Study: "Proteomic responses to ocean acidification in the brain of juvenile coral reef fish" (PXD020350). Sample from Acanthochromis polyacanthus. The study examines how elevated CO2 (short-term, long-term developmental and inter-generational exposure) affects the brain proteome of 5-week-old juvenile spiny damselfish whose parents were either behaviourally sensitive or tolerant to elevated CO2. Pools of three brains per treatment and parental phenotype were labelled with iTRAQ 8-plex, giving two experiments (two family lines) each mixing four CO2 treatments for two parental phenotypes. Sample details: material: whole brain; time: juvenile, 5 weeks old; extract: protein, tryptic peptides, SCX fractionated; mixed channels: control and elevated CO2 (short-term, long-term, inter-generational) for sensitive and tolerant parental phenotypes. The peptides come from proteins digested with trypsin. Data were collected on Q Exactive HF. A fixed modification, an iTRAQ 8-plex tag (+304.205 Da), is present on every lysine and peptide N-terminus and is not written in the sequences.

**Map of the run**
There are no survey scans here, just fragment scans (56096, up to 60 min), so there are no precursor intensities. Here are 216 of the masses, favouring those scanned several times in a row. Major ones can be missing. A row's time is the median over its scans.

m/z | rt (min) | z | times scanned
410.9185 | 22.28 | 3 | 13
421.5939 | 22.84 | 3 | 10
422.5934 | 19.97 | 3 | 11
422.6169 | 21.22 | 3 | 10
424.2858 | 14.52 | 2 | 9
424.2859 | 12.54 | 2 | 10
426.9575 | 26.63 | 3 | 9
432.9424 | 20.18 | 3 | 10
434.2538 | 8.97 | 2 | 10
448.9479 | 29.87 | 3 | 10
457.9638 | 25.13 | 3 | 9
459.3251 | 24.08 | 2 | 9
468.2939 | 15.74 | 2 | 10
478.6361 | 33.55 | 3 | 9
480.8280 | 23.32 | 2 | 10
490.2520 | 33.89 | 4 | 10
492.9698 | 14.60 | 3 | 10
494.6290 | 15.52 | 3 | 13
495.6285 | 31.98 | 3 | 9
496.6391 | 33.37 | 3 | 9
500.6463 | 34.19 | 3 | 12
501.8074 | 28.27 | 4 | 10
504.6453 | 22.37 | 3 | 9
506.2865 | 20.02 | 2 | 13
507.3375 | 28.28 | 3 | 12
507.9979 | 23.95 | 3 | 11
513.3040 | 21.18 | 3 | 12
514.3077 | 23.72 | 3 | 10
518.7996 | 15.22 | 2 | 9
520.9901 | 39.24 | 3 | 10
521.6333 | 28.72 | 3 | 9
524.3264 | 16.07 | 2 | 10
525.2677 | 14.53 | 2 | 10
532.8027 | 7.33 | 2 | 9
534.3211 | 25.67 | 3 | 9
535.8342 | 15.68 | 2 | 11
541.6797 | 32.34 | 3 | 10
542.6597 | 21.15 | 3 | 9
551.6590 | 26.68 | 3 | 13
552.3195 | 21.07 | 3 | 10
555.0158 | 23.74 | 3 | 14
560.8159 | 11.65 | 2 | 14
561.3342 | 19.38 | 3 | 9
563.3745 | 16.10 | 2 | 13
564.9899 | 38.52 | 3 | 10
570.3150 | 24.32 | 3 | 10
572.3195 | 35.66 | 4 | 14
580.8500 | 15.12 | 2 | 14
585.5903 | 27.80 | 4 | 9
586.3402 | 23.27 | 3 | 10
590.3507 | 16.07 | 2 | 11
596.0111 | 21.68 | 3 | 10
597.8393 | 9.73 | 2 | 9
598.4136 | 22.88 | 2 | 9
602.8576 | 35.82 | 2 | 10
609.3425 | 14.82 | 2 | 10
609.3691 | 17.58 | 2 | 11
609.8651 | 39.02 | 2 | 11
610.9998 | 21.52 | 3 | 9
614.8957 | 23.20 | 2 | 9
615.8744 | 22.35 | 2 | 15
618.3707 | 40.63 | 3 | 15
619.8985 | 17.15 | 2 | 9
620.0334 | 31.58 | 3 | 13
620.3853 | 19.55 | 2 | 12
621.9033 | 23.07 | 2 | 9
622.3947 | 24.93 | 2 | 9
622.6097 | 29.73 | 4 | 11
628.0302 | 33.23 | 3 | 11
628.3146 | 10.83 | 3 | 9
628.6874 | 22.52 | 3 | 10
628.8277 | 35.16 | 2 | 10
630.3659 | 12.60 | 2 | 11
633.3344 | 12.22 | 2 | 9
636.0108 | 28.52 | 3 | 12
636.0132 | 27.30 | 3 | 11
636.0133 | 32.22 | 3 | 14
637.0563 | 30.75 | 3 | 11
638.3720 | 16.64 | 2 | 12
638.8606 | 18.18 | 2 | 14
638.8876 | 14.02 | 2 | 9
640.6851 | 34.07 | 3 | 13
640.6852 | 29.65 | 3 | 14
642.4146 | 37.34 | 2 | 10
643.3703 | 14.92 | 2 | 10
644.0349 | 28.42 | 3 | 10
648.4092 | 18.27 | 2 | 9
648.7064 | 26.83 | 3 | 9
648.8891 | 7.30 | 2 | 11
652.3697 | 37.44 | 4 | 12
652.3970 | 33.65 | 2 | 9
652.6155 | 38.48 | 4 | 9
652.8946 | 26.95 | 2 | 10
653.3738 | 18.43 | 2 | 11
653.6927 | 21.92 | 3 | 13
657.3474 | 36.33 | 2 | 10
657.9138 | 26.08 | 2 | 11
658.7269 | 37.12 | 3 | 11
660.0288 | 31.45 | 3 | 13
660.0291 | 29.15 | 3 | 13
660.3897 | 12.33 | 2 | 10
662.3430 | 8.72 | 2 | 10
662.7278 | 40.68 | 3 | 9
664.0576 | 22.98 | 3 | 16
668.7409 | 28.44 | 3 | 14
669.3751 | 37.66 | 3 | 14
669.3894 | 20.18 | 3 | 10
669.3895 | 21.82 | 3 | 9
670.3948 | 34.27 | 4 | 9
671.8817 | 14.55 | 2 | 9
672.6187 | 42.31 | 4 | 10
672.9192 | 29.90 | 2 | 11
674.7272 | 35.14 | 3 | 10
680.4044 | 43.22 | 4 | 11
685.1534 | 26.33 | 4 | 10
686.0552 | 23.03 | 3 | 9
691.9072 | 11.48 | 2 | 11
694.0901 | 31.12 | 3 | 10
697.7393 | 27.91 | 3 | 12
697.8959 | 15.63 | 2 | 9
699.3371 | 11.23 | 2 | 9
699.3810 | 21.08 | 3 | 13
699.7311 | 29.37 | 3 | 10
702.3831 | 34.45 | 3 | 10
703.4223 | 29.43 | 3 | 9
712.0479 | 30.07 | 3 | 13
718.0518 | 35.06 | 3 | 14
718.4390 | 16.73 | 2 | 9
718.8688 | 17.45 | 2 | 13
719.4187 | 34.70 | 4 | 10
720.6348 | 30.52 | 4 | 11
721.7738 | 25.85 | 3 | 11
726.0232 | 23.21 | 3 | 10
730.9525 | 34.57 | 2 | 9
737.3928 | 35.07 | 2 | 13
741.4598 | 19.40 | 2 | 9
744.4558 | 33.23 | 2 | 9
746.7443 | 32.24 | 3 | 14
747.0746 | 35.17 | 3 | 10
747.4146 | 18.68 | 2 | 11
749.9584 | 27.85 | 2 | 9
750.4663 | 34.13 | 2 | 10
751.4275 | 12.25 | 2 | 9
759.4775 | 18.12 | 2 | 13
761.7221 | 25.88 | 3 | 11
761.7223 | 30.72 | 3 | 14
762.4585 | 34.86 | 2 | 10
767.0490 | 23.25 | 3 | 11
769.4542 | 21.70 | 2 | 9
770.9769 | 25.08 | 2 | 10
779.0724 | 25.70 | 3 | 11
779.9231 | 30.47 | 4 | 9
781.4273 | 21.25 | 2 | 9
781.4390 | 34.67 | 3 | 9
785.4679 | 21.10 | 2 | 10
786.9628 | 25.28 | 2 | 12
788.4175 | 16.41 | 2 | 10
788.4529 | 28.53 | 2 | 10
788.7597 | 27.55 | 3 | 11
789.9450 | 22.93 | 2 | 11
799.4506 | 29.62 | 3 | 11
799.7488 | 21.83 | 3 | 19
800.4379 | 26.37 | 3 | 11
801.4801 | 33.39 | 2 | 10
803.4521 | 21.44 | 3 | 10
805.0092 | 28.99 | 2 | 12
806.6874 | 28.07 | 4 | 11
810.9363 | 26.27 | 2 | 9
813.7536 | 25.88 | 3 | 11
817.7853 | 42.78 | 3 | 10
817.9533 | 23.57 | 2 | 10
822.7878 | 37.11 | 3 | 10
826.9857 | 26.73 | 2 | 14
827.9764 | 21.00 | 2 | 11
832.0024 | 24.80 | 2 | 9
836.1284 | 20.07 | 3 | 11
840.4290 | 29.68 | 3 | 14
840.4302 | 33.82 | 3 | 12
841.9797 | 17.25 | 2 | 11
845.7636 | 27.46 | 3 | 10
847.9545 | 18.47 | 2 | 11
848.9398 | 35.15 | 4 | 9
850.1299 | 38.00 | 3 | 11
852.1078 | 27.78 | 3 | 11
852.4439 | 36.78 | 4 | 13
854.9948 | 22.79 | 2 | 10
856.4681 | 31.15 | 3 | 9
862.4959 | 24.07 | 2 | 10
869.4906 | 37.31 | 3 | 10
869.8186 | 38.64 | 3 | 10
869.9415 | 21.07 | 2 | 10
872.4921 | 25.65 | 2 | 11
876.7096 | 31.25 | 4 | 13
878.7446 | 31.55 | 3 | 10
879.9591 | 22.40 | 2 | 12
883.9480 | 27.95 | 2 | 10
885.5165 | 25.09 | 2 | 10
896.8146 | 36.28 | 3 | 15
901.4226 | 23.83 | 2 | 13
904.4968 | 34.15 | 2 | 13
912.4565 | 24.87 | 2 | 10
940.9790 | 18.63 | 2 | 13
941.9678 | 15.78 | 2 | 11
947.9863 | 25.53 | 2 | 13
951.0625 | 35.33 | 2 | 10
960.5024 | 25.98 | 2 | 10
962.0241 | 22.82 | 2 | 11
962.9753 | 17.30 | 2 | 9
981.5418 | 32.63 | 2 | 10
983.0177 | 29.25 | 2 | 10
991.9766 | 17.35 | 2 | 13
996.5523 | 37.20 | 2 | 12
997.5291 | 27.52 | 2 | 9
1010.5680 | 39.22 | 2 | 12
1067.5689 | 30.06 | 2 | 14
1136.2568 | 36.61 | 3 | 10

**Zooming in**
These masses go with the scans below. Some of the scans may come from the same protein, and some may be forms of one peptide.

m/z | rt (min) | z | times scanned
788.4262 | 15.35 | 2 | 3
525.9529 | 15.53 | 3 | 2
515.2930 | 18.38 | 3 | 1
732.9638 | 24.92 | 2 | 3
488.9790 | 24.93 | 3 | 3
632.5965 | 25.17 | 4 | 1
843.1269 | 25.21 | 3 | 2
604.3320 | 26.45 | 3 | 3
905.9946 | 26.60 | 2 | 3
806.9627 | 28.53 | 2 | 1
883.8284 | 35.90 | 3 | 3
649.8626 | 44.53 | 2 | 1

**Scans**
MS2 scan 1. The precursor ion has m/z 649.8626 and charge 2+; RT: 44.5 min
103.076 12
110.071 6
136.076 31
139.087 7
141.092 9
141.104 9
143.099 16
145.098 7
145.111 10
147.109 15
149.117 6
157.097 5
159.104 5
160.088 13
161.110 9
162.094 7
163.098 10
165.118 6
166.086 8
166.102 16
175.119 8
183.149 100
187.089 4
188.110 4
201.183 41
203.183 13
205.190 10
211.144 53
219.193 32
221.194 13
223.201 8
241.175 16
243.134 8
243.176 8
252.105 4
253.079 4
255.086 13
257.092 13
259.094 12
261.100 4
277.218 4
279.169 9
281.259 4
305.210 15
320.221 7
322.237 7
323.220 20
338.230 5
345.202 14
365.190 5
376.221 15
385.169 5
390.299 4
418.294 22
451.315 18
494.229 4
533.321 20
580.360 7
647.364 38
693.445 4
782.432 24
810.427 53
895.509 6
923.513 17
ID: IDNYIPIF
Probability: 90%
Source protein: V-type proton ATPase subunit (A0A3Q1HQQ1)
Marked peaks: 136.076: imm. Y | 166.086: y(1) | 279.169: y(2) | 305.210: cleaved tag | 376.221: y(3) | 390.299: a(1) | 418.294: b(1) | 533.321: b(2) | 647.364: b(3) | 782.432: a(4) | 810.427: b(4) | 895.509: a(5) | 923.513: b(5)

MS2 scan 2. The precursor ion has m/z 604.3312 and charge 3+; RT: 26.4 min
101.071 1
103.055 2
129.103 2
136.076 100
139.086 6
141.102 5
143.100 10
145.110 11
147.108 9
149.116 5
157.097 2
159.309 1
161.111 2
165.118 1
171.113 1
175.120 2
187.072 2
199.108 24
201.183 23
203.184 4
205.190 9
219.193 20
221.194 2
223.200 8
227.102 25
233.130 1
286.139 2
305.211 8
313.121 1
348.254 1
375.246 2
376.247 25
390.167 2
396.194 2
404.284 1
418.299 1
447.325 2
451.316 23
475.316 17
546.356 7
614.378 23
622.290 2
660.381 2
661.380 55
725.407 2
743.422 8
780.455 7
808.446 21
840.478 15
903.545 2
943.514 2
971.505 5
ID: AVADFYPEYK
Probability: 99%
Source protein: V-type proton ATPase subunit (A0A3Q1HQQ1)
Marked peaks: 136.076: imm. Y | 171.113: VA internal | 187.072: AD internal | 199.108: PE-28 internal | 227.102: PE internal | 286.139: VAD internal | 305.211: cleaved tag | 348.254: a(1) | 376.247: b(1) | 390.167: YPE internal | 447.325: a(2) | 451.316: y(1) | 475.316: b(2) | 546.356: b(3) | 614.378: y(2) | 661.380: b(4) | 725.407: y(3)-18 | 743.422: y(3) | 780.455: a(5) | 808.446: b(5) | 840.478: y(4) | 943.514: a(6) | 971.505: b(6)

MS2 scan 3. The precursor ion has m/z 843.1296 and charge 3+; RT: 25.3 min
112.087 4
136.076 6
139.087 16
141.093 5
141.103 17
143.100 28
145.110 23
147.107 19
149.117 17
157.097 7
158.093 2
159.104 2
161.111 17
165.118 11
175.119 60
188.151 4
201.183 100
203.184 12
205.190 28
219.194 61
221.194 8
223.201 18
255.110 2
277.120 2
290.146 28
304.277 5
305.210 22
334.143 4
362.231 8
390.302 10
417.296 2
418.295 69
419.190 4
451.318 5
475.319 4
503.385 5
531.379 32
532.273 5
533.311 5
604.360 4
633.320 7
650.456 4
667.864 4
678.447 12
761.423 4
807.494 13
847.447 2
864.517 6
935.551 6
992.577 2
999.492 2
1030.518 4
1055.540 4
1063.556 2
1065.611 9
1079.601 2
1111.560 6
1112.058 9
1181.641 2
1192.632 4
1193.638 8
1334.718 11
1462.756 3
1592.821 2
ID: LLFEGAGSNPGDKTLEDR
Probability: 90%
Source protein: V-type proton ATPase subunit (A0A3Q1HQQ1)
Marked peaks: 112.087: imm. R-17 | 158.093: y(1)-17 | 175.119: y(1) | 290.146: y(2) | 305.210: cleaved tag | 390.302: a(1) | 418.295: b(1) | 419.190: y(3) | 503.385: a(2) | 531.379: b(2) | 532.273: y(4) | 533.311: y(6)^2 | 633.320: y(5) | 650.456: a(3) | 667.864: y(9)^2 | 678.447: b(3) | 807.494: b(4) | 864.517: b(5) | 935.551: b(6) | 992.577: b(7) | 1055.540: y(17)^2 | 1065.611: y(6) | 1079.601: b(8) | 1193.638: b(9) | 1334.718: y(9) | 1462.756: b(12) | 1592.821: y(12)

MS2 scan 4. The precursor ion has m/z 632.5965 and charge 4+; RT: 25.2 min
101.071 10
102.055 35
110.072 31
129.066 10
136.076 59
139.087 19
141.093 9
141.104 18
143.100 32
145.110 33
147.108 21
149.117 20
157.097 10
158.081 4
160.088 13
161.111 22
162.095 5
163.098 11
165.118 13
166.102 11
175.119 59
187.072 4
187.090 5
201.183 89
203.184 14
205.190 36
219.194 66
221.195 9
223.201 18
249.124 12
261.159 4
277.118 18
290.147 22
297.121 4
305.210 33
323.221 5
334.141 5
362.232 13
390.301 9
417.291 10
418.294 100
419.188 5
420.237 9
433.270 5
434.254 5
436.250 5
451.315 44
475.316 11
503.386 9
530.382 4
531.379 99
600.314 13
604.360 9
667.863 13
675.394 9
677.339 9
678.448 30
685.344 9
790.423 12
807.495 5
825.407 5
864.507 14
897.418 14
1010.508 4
Same neutral mass as scan 3, in a different charge state and at about the same time. Shared peaks include that scan's b(2), b(3), b(4), b(5), y(1), y(2), y(3) and y(9)^2.
ID: LLFEGAGSNPGDKTLEDR
Probability: 99%
Source protein: V-type proton ATPase subunit (A0A3Q1HQQ1)
Marked peaks: 102.055: imm. E | 175.119: y(1) | 290.147: y(2) | 305.210: cleaved tag | 334.141: FEG internal | 390.301: a(1) | 418.294: b(1) | 419.188: y(3) | 503.386: a(2) | 531.379: b(2) | 667.863: y(9)^2 | 678.448: b(3) | 807.495: b(4) | 864.507: b(5)

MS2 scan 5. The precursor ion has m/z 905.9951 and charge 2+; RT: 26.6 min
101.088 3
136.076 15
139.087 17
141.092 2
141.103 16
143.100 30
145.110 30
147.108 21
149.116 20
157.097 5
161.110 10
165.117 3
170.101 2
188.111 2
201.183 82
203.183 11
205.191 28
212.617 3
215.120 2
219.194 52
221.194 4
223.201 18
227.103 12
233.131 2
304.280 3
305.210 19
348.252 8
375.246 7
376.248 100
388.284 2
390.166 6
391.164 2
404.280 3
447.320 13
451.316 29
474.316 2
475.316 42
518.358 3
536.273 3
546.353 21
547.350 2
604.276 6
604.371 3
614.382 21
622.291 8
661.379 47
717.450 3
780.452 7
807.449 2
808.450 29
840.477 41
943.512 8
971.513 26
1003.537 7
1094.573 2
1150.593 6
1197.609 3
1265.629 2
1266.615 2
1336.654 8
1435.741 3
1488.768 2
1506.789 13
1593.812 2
The same neutral mass as scan 2, in a different charge state and at about the same time. The peaks in common include that scan's b(2), b(3), b(4), b(5), b(6), y(1), y(2) and y(4).
ID: AVADFYPEYK
Probability: 99%
Source protein: V-type proton ATPase subunit (A0A3Q1HQQ1)
Marked peaks: 136.076: imm. Y | 227.103: PE internal | 305.210: cleaved tag | 348.252: a(1) | 376.248: b(1) | 390.166: YPE internal | 447.320: a(2) | 451.316: y(1) | 475.316: b(2) | 518.358: a(3) | 546.353: b(3) | 614.382: y(2) | 661.379: b(4) | 780.452: a(5) | 808.450: b(5) | 840.477: y(4) | 943.512: a(6) | 971.513: b(6) | 1003.537: y(5) | 1150.593: y(6) | 1197.609: b(8) | 1265.629: y(7) | 1336.654: y(8) | 1435.741: y(9)

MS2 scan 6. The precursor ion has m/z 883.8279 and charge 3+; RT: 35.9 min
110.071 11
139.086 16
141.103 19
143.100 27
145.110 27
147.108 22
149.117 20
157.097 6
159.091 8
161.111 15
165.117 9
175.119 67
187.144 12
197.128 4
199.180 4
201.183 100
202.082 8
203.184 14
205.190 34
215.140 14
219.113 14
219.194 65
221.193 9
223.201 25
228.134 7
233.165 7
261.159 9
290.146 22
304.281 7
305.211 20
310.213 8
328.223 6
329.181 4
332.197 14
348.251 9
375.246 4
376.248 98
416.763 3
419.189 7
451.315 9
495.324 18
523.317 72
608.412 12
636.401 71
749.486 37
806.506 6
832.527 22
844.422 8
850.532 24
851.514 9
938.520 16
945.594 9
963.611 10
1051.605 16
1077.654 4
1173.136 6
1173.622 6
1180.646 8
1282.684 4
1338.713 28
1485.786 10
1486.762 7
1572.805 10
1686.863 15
ID: AFIITINSFGTELSKEDR
Probability: 99%
Source protein: V-type proton ATPase subunit (A0A3Q1HQQ1)
Marked peaks: 175.119: y(1) | 187.144: IT-28 internal | 197.128: IT-18 internal | 202.082: NS internal | 215.140: IT internal | 228.134: IN internal | 233.165: FI-28 internal | 261.159: FI internal | 290.146: y(2) | 305.211: cleaved tag | 310.213: IIT-18 internal | 328.223: IIT internal | 329.181: TIN internal | 348.251: a(1) | 376.248: b(1) | 419.189: y(3) | 495.324: a(2) | 523.317: b(2) | 608.412: a(3) | 636.401: b(3) | 749.486: b(4) | 832.527: b(5)-18 | 850.532: b(5) | 938.520: y(5) | 963.611: b(6) | 1051.605: y(6) | 1077.654: b(7) | 1180.646: y(7) | 1338.713: y(9) | 1485.786: y(10) | 1572.805: y(11) | 1686.863: y(12)

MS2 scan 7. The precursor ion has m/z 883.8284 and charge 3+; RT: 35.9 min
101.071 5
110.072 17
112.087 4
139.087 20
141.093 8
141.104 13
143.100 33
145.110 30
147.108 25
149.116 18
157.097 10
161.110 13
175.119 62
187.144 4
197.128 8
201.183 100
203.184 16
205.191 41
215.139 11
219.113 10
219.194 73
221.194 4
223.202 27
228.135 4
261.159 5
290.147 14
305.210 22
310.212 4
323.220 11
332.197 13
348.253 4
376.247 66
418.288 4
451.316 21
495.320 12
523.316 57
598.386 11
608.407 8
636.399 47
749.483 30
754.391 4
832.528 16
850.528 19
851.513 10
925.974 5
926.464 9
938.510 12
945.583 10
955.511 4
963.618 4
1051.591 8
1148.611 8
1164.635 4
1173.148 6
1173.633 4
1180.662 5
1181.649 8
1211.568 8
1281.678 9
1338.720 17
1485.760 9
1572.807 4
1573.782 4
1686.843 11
Same precursor as scan 6 and at about the same time. The peaks in common include that scan's y(2), y(5), y(6), y(7), y(9), y(10), y(11) and y(12).
ID: AFIITINSFGTELSKEDR
Probability: 99%
Source protein: V-type proton ATPase subunit (A0A3Q1HQQ1)
Marked peaks: 112.087: imm. R-17 | 175.119: y(1) | 290.147: y(2) | 305.210: cleaved tag | 348.253: a(1) | 376.247: b(1) | 495.320: a(2) | 523.316: b(2) | 608.407: a(3) | 636.399: b(3) | 749.483: b(4) | 832.528: b(5)-18 | 850.528: b(5) | 938.510: y(5) | 963.618: b(6) | 1051.591: y(6) | 1180.662: y(7) | 1281.678: y(8) | 1338.720: y(9) | 1485.760: y(10) | 1572.807: y(11) | 1686.843: y(12)

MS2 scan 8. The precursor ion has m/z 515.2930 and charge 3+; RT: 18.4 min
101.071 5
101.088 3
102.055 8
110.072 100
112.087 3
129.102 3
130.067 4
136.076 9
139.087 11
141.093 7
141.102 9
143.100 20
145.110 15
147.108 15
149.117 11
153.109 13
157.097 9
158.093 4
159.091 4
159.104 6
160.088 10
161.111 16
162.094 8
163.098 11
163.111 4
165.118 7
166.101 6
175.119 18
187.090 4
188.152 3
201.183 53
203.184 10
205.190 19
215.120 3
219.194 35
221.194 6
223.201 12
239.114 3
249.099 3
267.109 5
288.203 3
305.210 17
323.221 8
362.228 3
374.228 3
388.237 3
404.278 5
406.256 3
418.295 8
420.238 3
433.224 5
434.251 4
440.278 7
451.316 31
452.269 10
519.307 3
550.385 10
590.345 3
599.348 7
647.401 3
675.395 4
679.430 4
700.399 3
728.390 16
ID: FFEHEVK
Probability: 98%
Source protein: V-type proton ATPase subunit (A0A3Q1HQQ1)
Marked peaks: 102.055: imm. E | 110.072: imm. H | 305.210: cleaved tag | 433.224: b(4)^2 | 451.316: y(1) | 550.385: y(2) | 599.348: b(2) | 679.430: y(3) | 700.399: a(3) | 728.390: b(3)

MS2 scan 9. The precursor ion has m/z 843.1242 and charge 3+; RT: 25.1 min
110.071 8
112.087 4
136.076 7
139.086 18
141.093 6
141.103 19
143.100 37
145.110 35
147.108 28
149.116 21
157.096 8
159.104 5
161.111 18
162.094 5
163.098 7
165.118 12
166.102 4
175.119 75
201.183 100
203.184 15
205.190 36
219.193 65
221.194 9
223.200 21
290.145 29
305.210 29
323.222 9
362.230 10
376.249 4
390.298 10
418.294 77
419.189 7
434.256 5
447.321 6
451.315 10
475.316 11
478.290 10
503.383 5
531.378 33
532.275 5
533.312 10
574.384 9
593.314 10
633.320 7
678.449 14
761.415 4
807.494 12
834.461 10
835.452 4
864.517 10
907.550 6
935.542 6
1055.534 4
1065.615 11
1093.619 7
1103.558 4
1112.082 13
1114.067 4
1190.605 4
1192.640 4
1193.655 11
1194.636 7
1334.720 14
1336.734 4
Same neutral mass as scan 4, in a different charge state and at about the same time. Shared peaks include scan 4's b(1), b(2), b(3), b(4), b(5), y(1), y(2) and y(3).
ID: LLFEGAGSNPGDKTLEDR
Probability: 99%
Source protein: V-type proton ATPase subunit (A0A3Q1HQQ1)
Marked peaks: 112.087: imm. R-17 | 175.119: y(1) | 290.145: y(2) | 305.210: cleaved tag | 390.298: a(1) | 418.294: b(1) | 419.189: y(3) | 503.383: a(2) | 531.378: b(2) | 532.275: y(4) | 533.312: y(6)^2 | 633.320: y(5) | 678.449: b(3) | 807.494: b(4) | 864.517: b(5) | 907.550: a(6) | 935.542: b(6) | 1055.534: y(17)^2 | 1065.615: y(6) | 1193.655: b(9) | 1334.720: y(9)

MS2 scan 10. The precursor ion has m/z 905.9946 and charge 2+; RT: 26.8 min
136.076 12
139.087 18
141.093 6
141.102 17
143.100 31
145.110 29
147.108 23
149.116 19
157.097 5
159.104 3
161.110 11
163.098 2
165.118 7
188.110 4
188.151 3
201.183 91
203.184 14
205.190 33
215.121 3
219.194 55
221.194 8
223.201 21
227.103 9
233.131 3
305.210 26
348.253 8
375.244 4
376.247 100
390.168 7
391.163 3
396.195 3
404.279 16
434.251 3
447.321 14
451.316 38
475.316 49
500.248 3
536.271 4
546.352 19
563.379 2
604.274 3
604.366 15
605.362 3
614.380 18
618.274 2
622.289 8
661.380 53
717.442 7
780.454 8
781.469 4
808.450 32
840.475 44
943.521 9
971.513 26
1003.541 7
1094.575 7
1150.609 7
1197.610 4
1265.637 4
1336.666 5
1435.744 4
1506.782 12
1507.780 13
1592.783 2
Same precursor as scan 5 and at about the same time. Shared peaks include scan 5's y(1), y(2), y(4), y(5), y(6), y(7), y(8) and y(9).
ID: AVADFYPEYK
Probability: 99%
Source protein: V-type proton ATPase subunit (A0A3Q1HQQ1)
Marked peaks: 136.076: imm. Y | 227.103: PE internal | 305.210: cleaved tag | 348.253: a(1) | 376.247: b(1) | 390.168: YPE internal | 447.321: a(2) | 451.316: y(1) | 475.316: b(2) | 546.352: b(3) | 614.380: y(2) | 661.380: b(4) | 780.454: a(5) | 808.450: b(5) | 840.475: y(4) | 943.521: a(6) | 971.513: b(6) | 1003.541: y(5) | 1150.609: y(6) | 1197.610: b(8) | 1265.637: y(7) | 1336.666: y(8) | 1435.744: y(9)

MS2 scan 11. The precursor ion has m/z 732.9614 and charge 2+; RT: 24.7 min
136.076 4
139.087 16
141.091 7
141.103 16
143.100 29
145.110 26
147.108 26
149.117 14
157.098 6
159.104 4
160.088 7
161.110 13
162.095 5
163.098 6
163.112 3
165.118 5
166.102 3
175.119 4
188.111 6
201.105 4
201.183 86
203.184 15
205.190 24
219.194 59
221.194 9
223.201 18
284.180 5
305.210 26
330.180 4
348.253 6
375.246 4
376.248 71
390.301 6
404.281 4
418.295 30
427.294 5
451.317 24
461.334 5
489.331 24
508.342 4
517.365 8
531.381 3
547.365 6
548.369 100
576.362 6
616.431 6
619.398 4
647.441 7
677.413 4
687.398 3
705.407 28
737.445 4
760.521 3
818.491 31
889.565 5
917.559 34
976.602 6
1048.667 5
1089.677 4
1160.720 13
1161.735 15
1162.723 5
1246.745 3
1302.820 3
ID: AISELVPK
Probability: 99%
Source protein: V-type proton ATPase subunit (A0A3Q1HQQ1)
Marked peaks: 305.210: cleaved tag | 348.253: a(1) | 376.248: b(1) | 451.317: y(1) | 461.334: a(2) | 489.331: b(2) | 548.369: y(2) | 576.362: b(3) | 647.441: y(3) | 677.413: a(4) | 687.398: b(4)-18 | 705.407: b(4) | 760.521: y(4) | 818.491: b(5) | 889.565: y(5) | 917.559: b(6) | 976.602: y(6) | 1089.677: y(7)

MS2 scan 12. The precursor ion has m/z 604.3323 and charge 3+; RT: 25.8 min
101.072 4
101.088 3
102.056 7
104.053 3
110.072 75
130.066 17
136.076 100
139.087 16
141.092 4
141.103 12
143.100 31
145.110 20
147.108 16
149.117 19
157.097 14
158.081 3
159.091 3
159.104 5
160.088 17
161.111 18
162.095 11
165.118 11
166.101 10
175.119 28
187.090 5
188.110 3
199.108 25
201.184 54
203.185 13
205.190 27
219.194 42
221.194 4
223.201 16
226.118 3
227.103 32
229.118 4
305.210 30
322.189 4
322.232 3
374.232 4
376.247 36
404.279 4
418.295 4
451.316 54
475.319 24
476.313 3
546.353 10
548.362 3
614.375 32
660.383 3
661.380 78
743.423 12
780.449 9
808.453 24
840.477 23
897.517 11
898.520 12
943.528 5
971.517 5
The same neutral mass as scan 10, at another charge. The peaks in common include scan 10's b(2), b(3), b(4), b(5), b(6), y(1), y(2) and y(4).
ID: AVADFYPEYK
Probability: 99%
Source protein: V-type proton ATPase subunit (A0A3Q1HQQ1)
Marked peaks: 102.056: imm. E | 136.076: imm. Y | 305.210: cleaved tag | 376.247: b(1) | 451.316: y(1) | 475.319: b(2) | 546.353: b(3) | 614.375: y(2) | 661.380: b(4) | 743.423: y(3) | 780.449: a(5) | 808.453: b(5) | 840.477: y(4) | 971.517: b(6)

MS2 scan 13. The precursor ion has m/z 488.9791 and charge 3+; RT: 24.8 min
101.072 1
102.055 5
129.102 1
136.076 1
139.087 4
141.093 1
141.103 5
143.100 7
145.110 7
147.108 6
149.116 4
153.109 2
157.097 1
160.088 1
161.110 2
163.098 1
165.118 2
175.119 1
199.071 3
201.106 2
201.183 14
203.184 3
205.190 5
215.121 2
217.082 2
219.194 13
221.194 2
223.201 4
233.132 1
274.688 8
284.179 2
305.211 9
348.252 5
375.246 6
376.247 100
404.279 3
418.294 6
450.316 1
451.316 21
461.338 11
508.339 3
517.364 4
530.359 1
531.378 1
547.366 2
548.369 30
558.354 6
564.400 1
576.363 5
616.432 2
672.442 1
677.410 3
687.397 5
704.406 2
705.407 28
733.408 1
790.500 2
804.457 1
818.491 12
Same neutral mass as scan 11, in a different charge state and at about the same time. Shared peaks include that scan's b(1), b(3), b(4), b(5), y(1) and y(2).
ID: AISELVPK
Probability: 99%
Source protein: V-type proton ATPase subunit (A0A3Q1HQQ1)
Marked peaks: 102.055: imm. E | 199.071: SE-18 internal | 217.082: SE internal | 274.688: y(2)^2 | 305.211: cleaved tag | 348.252: a(1) | 376.247: b(1) | 451.316: y(1) | 461.338: a(2) | 530.359: y(2)-18 | 548.369: y(2) | 558.354: b(3)-18 | 576.363: b(3) | 677.410: a(4) | 687.397: b(4)-18 | 705.407: b(4) | 818.491: b(5)

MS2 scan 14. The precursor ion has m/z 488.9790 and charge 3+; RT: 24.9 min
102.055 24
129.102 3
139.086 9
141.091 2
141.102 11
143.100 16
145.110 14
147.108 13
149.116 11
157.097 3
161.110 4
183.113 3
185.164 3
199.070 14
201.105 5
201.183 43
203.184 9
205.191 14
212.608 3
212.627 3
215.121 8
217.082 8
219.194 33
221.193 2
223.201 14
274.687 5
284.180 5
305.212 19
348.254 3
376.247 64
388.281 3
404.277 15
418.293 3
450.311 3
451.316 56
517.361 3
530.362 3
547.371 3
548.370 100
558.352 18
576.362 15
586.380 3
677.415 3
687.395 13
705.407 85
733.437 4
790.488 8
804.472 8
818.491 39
Same precursor as scan 13 and at about the same time. The peaks in common include scan 13's b(1), b(3), b(4), b(5), y(1), y(2) and y(2)^2.
ID: AISELVPK
Probability: 99%
Source protein: V-type proton ATPase subunit (A0A3Q1HQQ1)
Marked peaks: 102.055: imm. E | 199.070: SE-18 internal | 217.082: SE internal | 274.687: y(2)^2 | 305.212: cleaved tag | 348.254: a(1) | 376.247: b(1) | 451.316: y(1) | 530.362: y(2)-18 | 548.370: y(2) | 558.352: b(3)-18 | 576.362: b(3) | 677.415: a(4) | 687.395: b(4)-18 | 705.407: b(4) | 818.491: b(5)

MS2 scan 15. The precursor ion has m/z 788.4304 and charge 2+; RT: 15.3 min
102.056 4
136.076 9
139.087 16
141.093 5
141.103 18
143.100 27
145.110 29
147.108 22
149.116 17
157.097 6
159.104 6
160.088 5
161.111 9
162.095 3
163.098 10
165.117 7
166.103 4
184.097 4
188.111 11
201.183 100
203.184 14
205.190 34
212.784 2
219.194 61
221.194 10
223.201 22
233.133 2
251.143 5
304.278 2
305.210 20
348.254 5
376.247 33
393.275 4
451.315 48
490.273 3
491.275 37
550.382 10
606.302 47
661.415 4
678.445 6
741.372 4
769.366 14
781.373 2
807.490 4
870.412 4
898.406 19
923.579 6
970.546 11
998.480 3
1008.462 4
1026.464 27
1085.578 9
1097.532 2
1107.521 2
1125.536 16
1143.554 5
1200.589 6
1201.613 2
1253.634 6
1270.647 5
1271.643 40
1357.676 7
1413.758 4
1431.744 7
ID: ADDYEQVK
Probability: 99%
Source protein: V-type proton ATPase subunit (A0A3Q1HQQ1)
Marked peaks: 102.056: imm. E | 136.076: imm. Y | 305.210: cleaved tag | 348.254: a(1) | 376.247: b(1) | 451.315: y(1) | 491.275: b(2) | 550.382: y(2) | 606.302: b(3) | 661.415: y(3)-17 | 678.445: y(3) | 741.372: a(4) | 769.366: b(4) | 807.490: y(4) | 870.412: a(5) | 898.406: b(5) | 970.546: y(5) | 1008.462: b(6)-18 | 1026.464: b(6) | 1085.578: y(6) | 1097.532: a(7) | 1107.521: b(7)-18 | 1125.536: b(7) | 1200.589: y(7)

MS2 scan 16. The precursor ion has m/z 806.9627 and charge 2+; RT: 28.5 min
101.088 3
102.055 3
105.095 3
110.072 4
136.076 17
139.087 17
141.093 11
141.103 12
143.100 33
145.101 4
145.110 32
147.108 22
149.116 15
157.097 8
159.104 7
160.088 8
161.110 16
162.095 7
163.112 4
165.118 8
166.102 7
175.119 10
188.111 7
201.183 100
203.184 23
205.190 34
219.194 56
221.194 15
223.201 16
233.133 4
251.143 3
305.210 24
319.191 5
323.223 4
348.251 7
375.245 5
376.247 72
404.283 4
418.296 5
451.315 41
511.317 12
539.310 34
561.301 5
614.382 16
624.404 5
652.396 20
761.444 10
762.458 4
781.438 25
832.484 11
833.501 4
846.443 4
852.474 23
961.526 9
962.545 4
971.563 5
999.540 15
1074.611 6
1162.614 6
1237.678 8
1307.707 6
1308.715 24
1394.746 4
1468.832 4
ID: AYLEAFYK
Probability: 99%
Source protein: V-type proton ATPase subunit (A0A3Q1HQQ1)
Marked peaks: 102.055: imm. E | 136.076: imm. Y | 305.210: cleaved tag | 348.251: a(1) | 376.247: b(1) | 451.315: y(1) | 511.317: a(2) | 539.310: b(2) | 614.382: y(2) | 624.404: a(3) | 652.396: b(3) | 761.444: y(3) | 781.438: b(4) | 832.484: y(4) | 852.474: b(5) | 961.526: y(5) | 999.540: b(6) | 1074.611: y(6) | 1162.614: b(7) | 1237.678: y(7)

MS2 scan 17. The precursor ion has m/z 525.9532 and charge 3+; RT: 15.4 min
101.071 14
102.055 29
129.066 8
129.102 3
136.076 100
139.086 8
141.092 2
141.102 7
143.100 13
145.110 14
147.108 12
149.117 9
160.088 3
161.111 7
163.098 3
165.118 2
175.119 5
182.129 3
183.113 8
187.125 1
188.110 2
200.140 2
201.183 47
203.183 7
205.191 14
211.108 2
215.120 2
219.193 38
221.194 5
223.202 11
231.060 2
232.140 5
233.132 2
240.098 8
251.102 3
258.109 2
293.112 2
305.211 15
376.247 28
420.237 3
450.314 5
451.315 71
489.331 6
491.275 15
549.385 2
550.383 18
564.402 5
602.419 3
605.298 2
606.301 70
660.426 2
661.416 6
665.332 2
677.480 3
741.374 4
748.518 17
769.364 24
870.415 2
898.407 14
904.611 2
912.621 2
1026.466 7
Same neutral mass as scan 15, in a different charge state and at about the same time. The peaks in common include scan 15's b(1), b(2), b(3), b(4), b(5), b(6), y(1) and y(2).
ID: ADDYEQVK
Probability: 99%
Source protein: V-type proton ATPase subunit (A0A3Q1HQQ1)
Marked peaks: 101.071: imm. Q | 102.055: imm. E | 136.076: imm. Y | 231.060: DD internal | 240.098: EQ-18 internal | 258.109: EQ internal | 293.112: YE internal | 305.211: cleaved tag | 376.247: b(1) | 451.315: y(1) | 491.275: b(2) | 550.383: y(2) | 606.301: b(3) | 661.416: y(3)-17 | 741.374: a(4) | 769.364: b(4) | 870.415: a(5) | 898.407: b(5) | 1026.466: b(6)

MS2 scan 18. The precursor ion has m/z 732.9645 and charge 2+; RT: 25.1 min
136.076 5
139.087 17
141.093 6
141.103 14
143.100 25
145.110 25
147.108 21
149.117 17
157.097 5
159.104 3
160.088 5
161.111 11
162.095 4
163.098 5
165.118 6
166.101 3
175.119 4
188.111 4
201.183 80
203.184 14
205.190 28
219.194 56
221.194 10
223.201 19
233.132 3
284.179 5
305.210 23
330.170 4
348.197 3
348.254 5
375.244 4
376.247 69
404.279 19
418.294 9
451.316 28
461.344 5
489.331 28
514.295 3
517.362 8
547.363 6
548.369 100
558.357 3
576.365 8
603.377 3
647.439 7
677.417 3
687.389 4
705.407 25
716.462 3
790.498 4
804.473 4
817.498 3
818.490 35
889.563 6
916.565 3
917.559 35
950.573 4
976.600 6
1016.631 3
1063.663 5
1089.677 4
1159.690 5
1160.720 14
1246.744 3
Same neutral mass as scan 14, at another charge and at about the same time. Shared peaks include scan 14's b(1), b(3), b(4), b(5), y(1) and y(2).
ID: AISELVPK
Probability: 99%
Source protein: V-type proton ATPase subunit (A0A3Q1HQQ1)
Marked peaks: 305.210: cleaved tag | 348.254: a(1) | 376.247: b(1) | 451.316: y(1) | 489.331: b(2) | 548.369: y(2) | 558.357: b(3)-18 | 576.365: b(3) | 647.439: y(3) | 687.389: b(4)-18 | 705.407: b(4) | 790.498: a(5) | 818.490: b(5) | 889.563: y(5) | 917.559: b(6) | 976.600: y(6) | 1089.677: y(7)

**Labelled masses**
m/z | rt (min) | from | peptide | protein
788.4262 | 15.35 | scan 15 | ADDYEQVK | V-type proton ATPase subunit (A0A3Q1HQQ1)
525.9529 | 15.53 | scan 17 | ADDYEQVK | V-type proton ATPase subunit (A0A3Q1HQQ1)
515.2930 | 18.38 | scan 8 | FFEHEVK | V-type proton ATPase subunit (A0A3Q1HQQ1)
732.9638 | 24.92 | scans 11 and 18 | AISELVPK | V-type proton ATPase subunit (A0A3Q1HQQ1)
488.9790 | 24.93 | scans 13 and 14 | AISELVPK | V-type proton ATPase subunit (A0A3Q1HQQ1)
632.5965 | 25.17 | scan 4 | LLFEGAGSNPGDKTLEDR | V-type proton ATPase subunit (A0A3Q1HQQ1)
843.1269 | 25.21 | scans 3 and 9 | LLFEGAGSNPGDKTLEDR | V-type proton ATPase subunit (A0A3Q1HQQ1)
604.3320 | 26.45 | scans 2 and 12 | AVADFYPEYK | V-type proton ATPase subunit (A0A3Q1HQQ1)
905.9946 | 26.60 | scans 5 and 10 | AVADFYPEYK | V-type proton ATPase subunit (A0A3Q1HQQ1)
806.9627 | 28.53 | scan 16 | AYLEAFYK | V-type proton ATPase subunit (A0A3Q1HQQ1)
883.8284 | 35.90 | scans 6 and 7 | AFIITINSFGTELSKEDR | V-type proton ATPase subunit (A0A3Q1HQQ1)
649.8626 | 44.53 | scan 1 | IDNYIPIF | V-type proton ATPase subunit (A0A3Q1HQQ1)

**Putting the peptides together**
- Scans 1, 2, 3, 4, 5, 6, 7, 8, 9, 10, 11, 12, 13, 14, 15, 16, 17 and 18: 8 peptides of V-type proton ATPase subunit (A0A3Q1HQQ1). These scans cover residues 120-127, 187-194, 219-236, 257-299 and 343-350 of its 350 residues.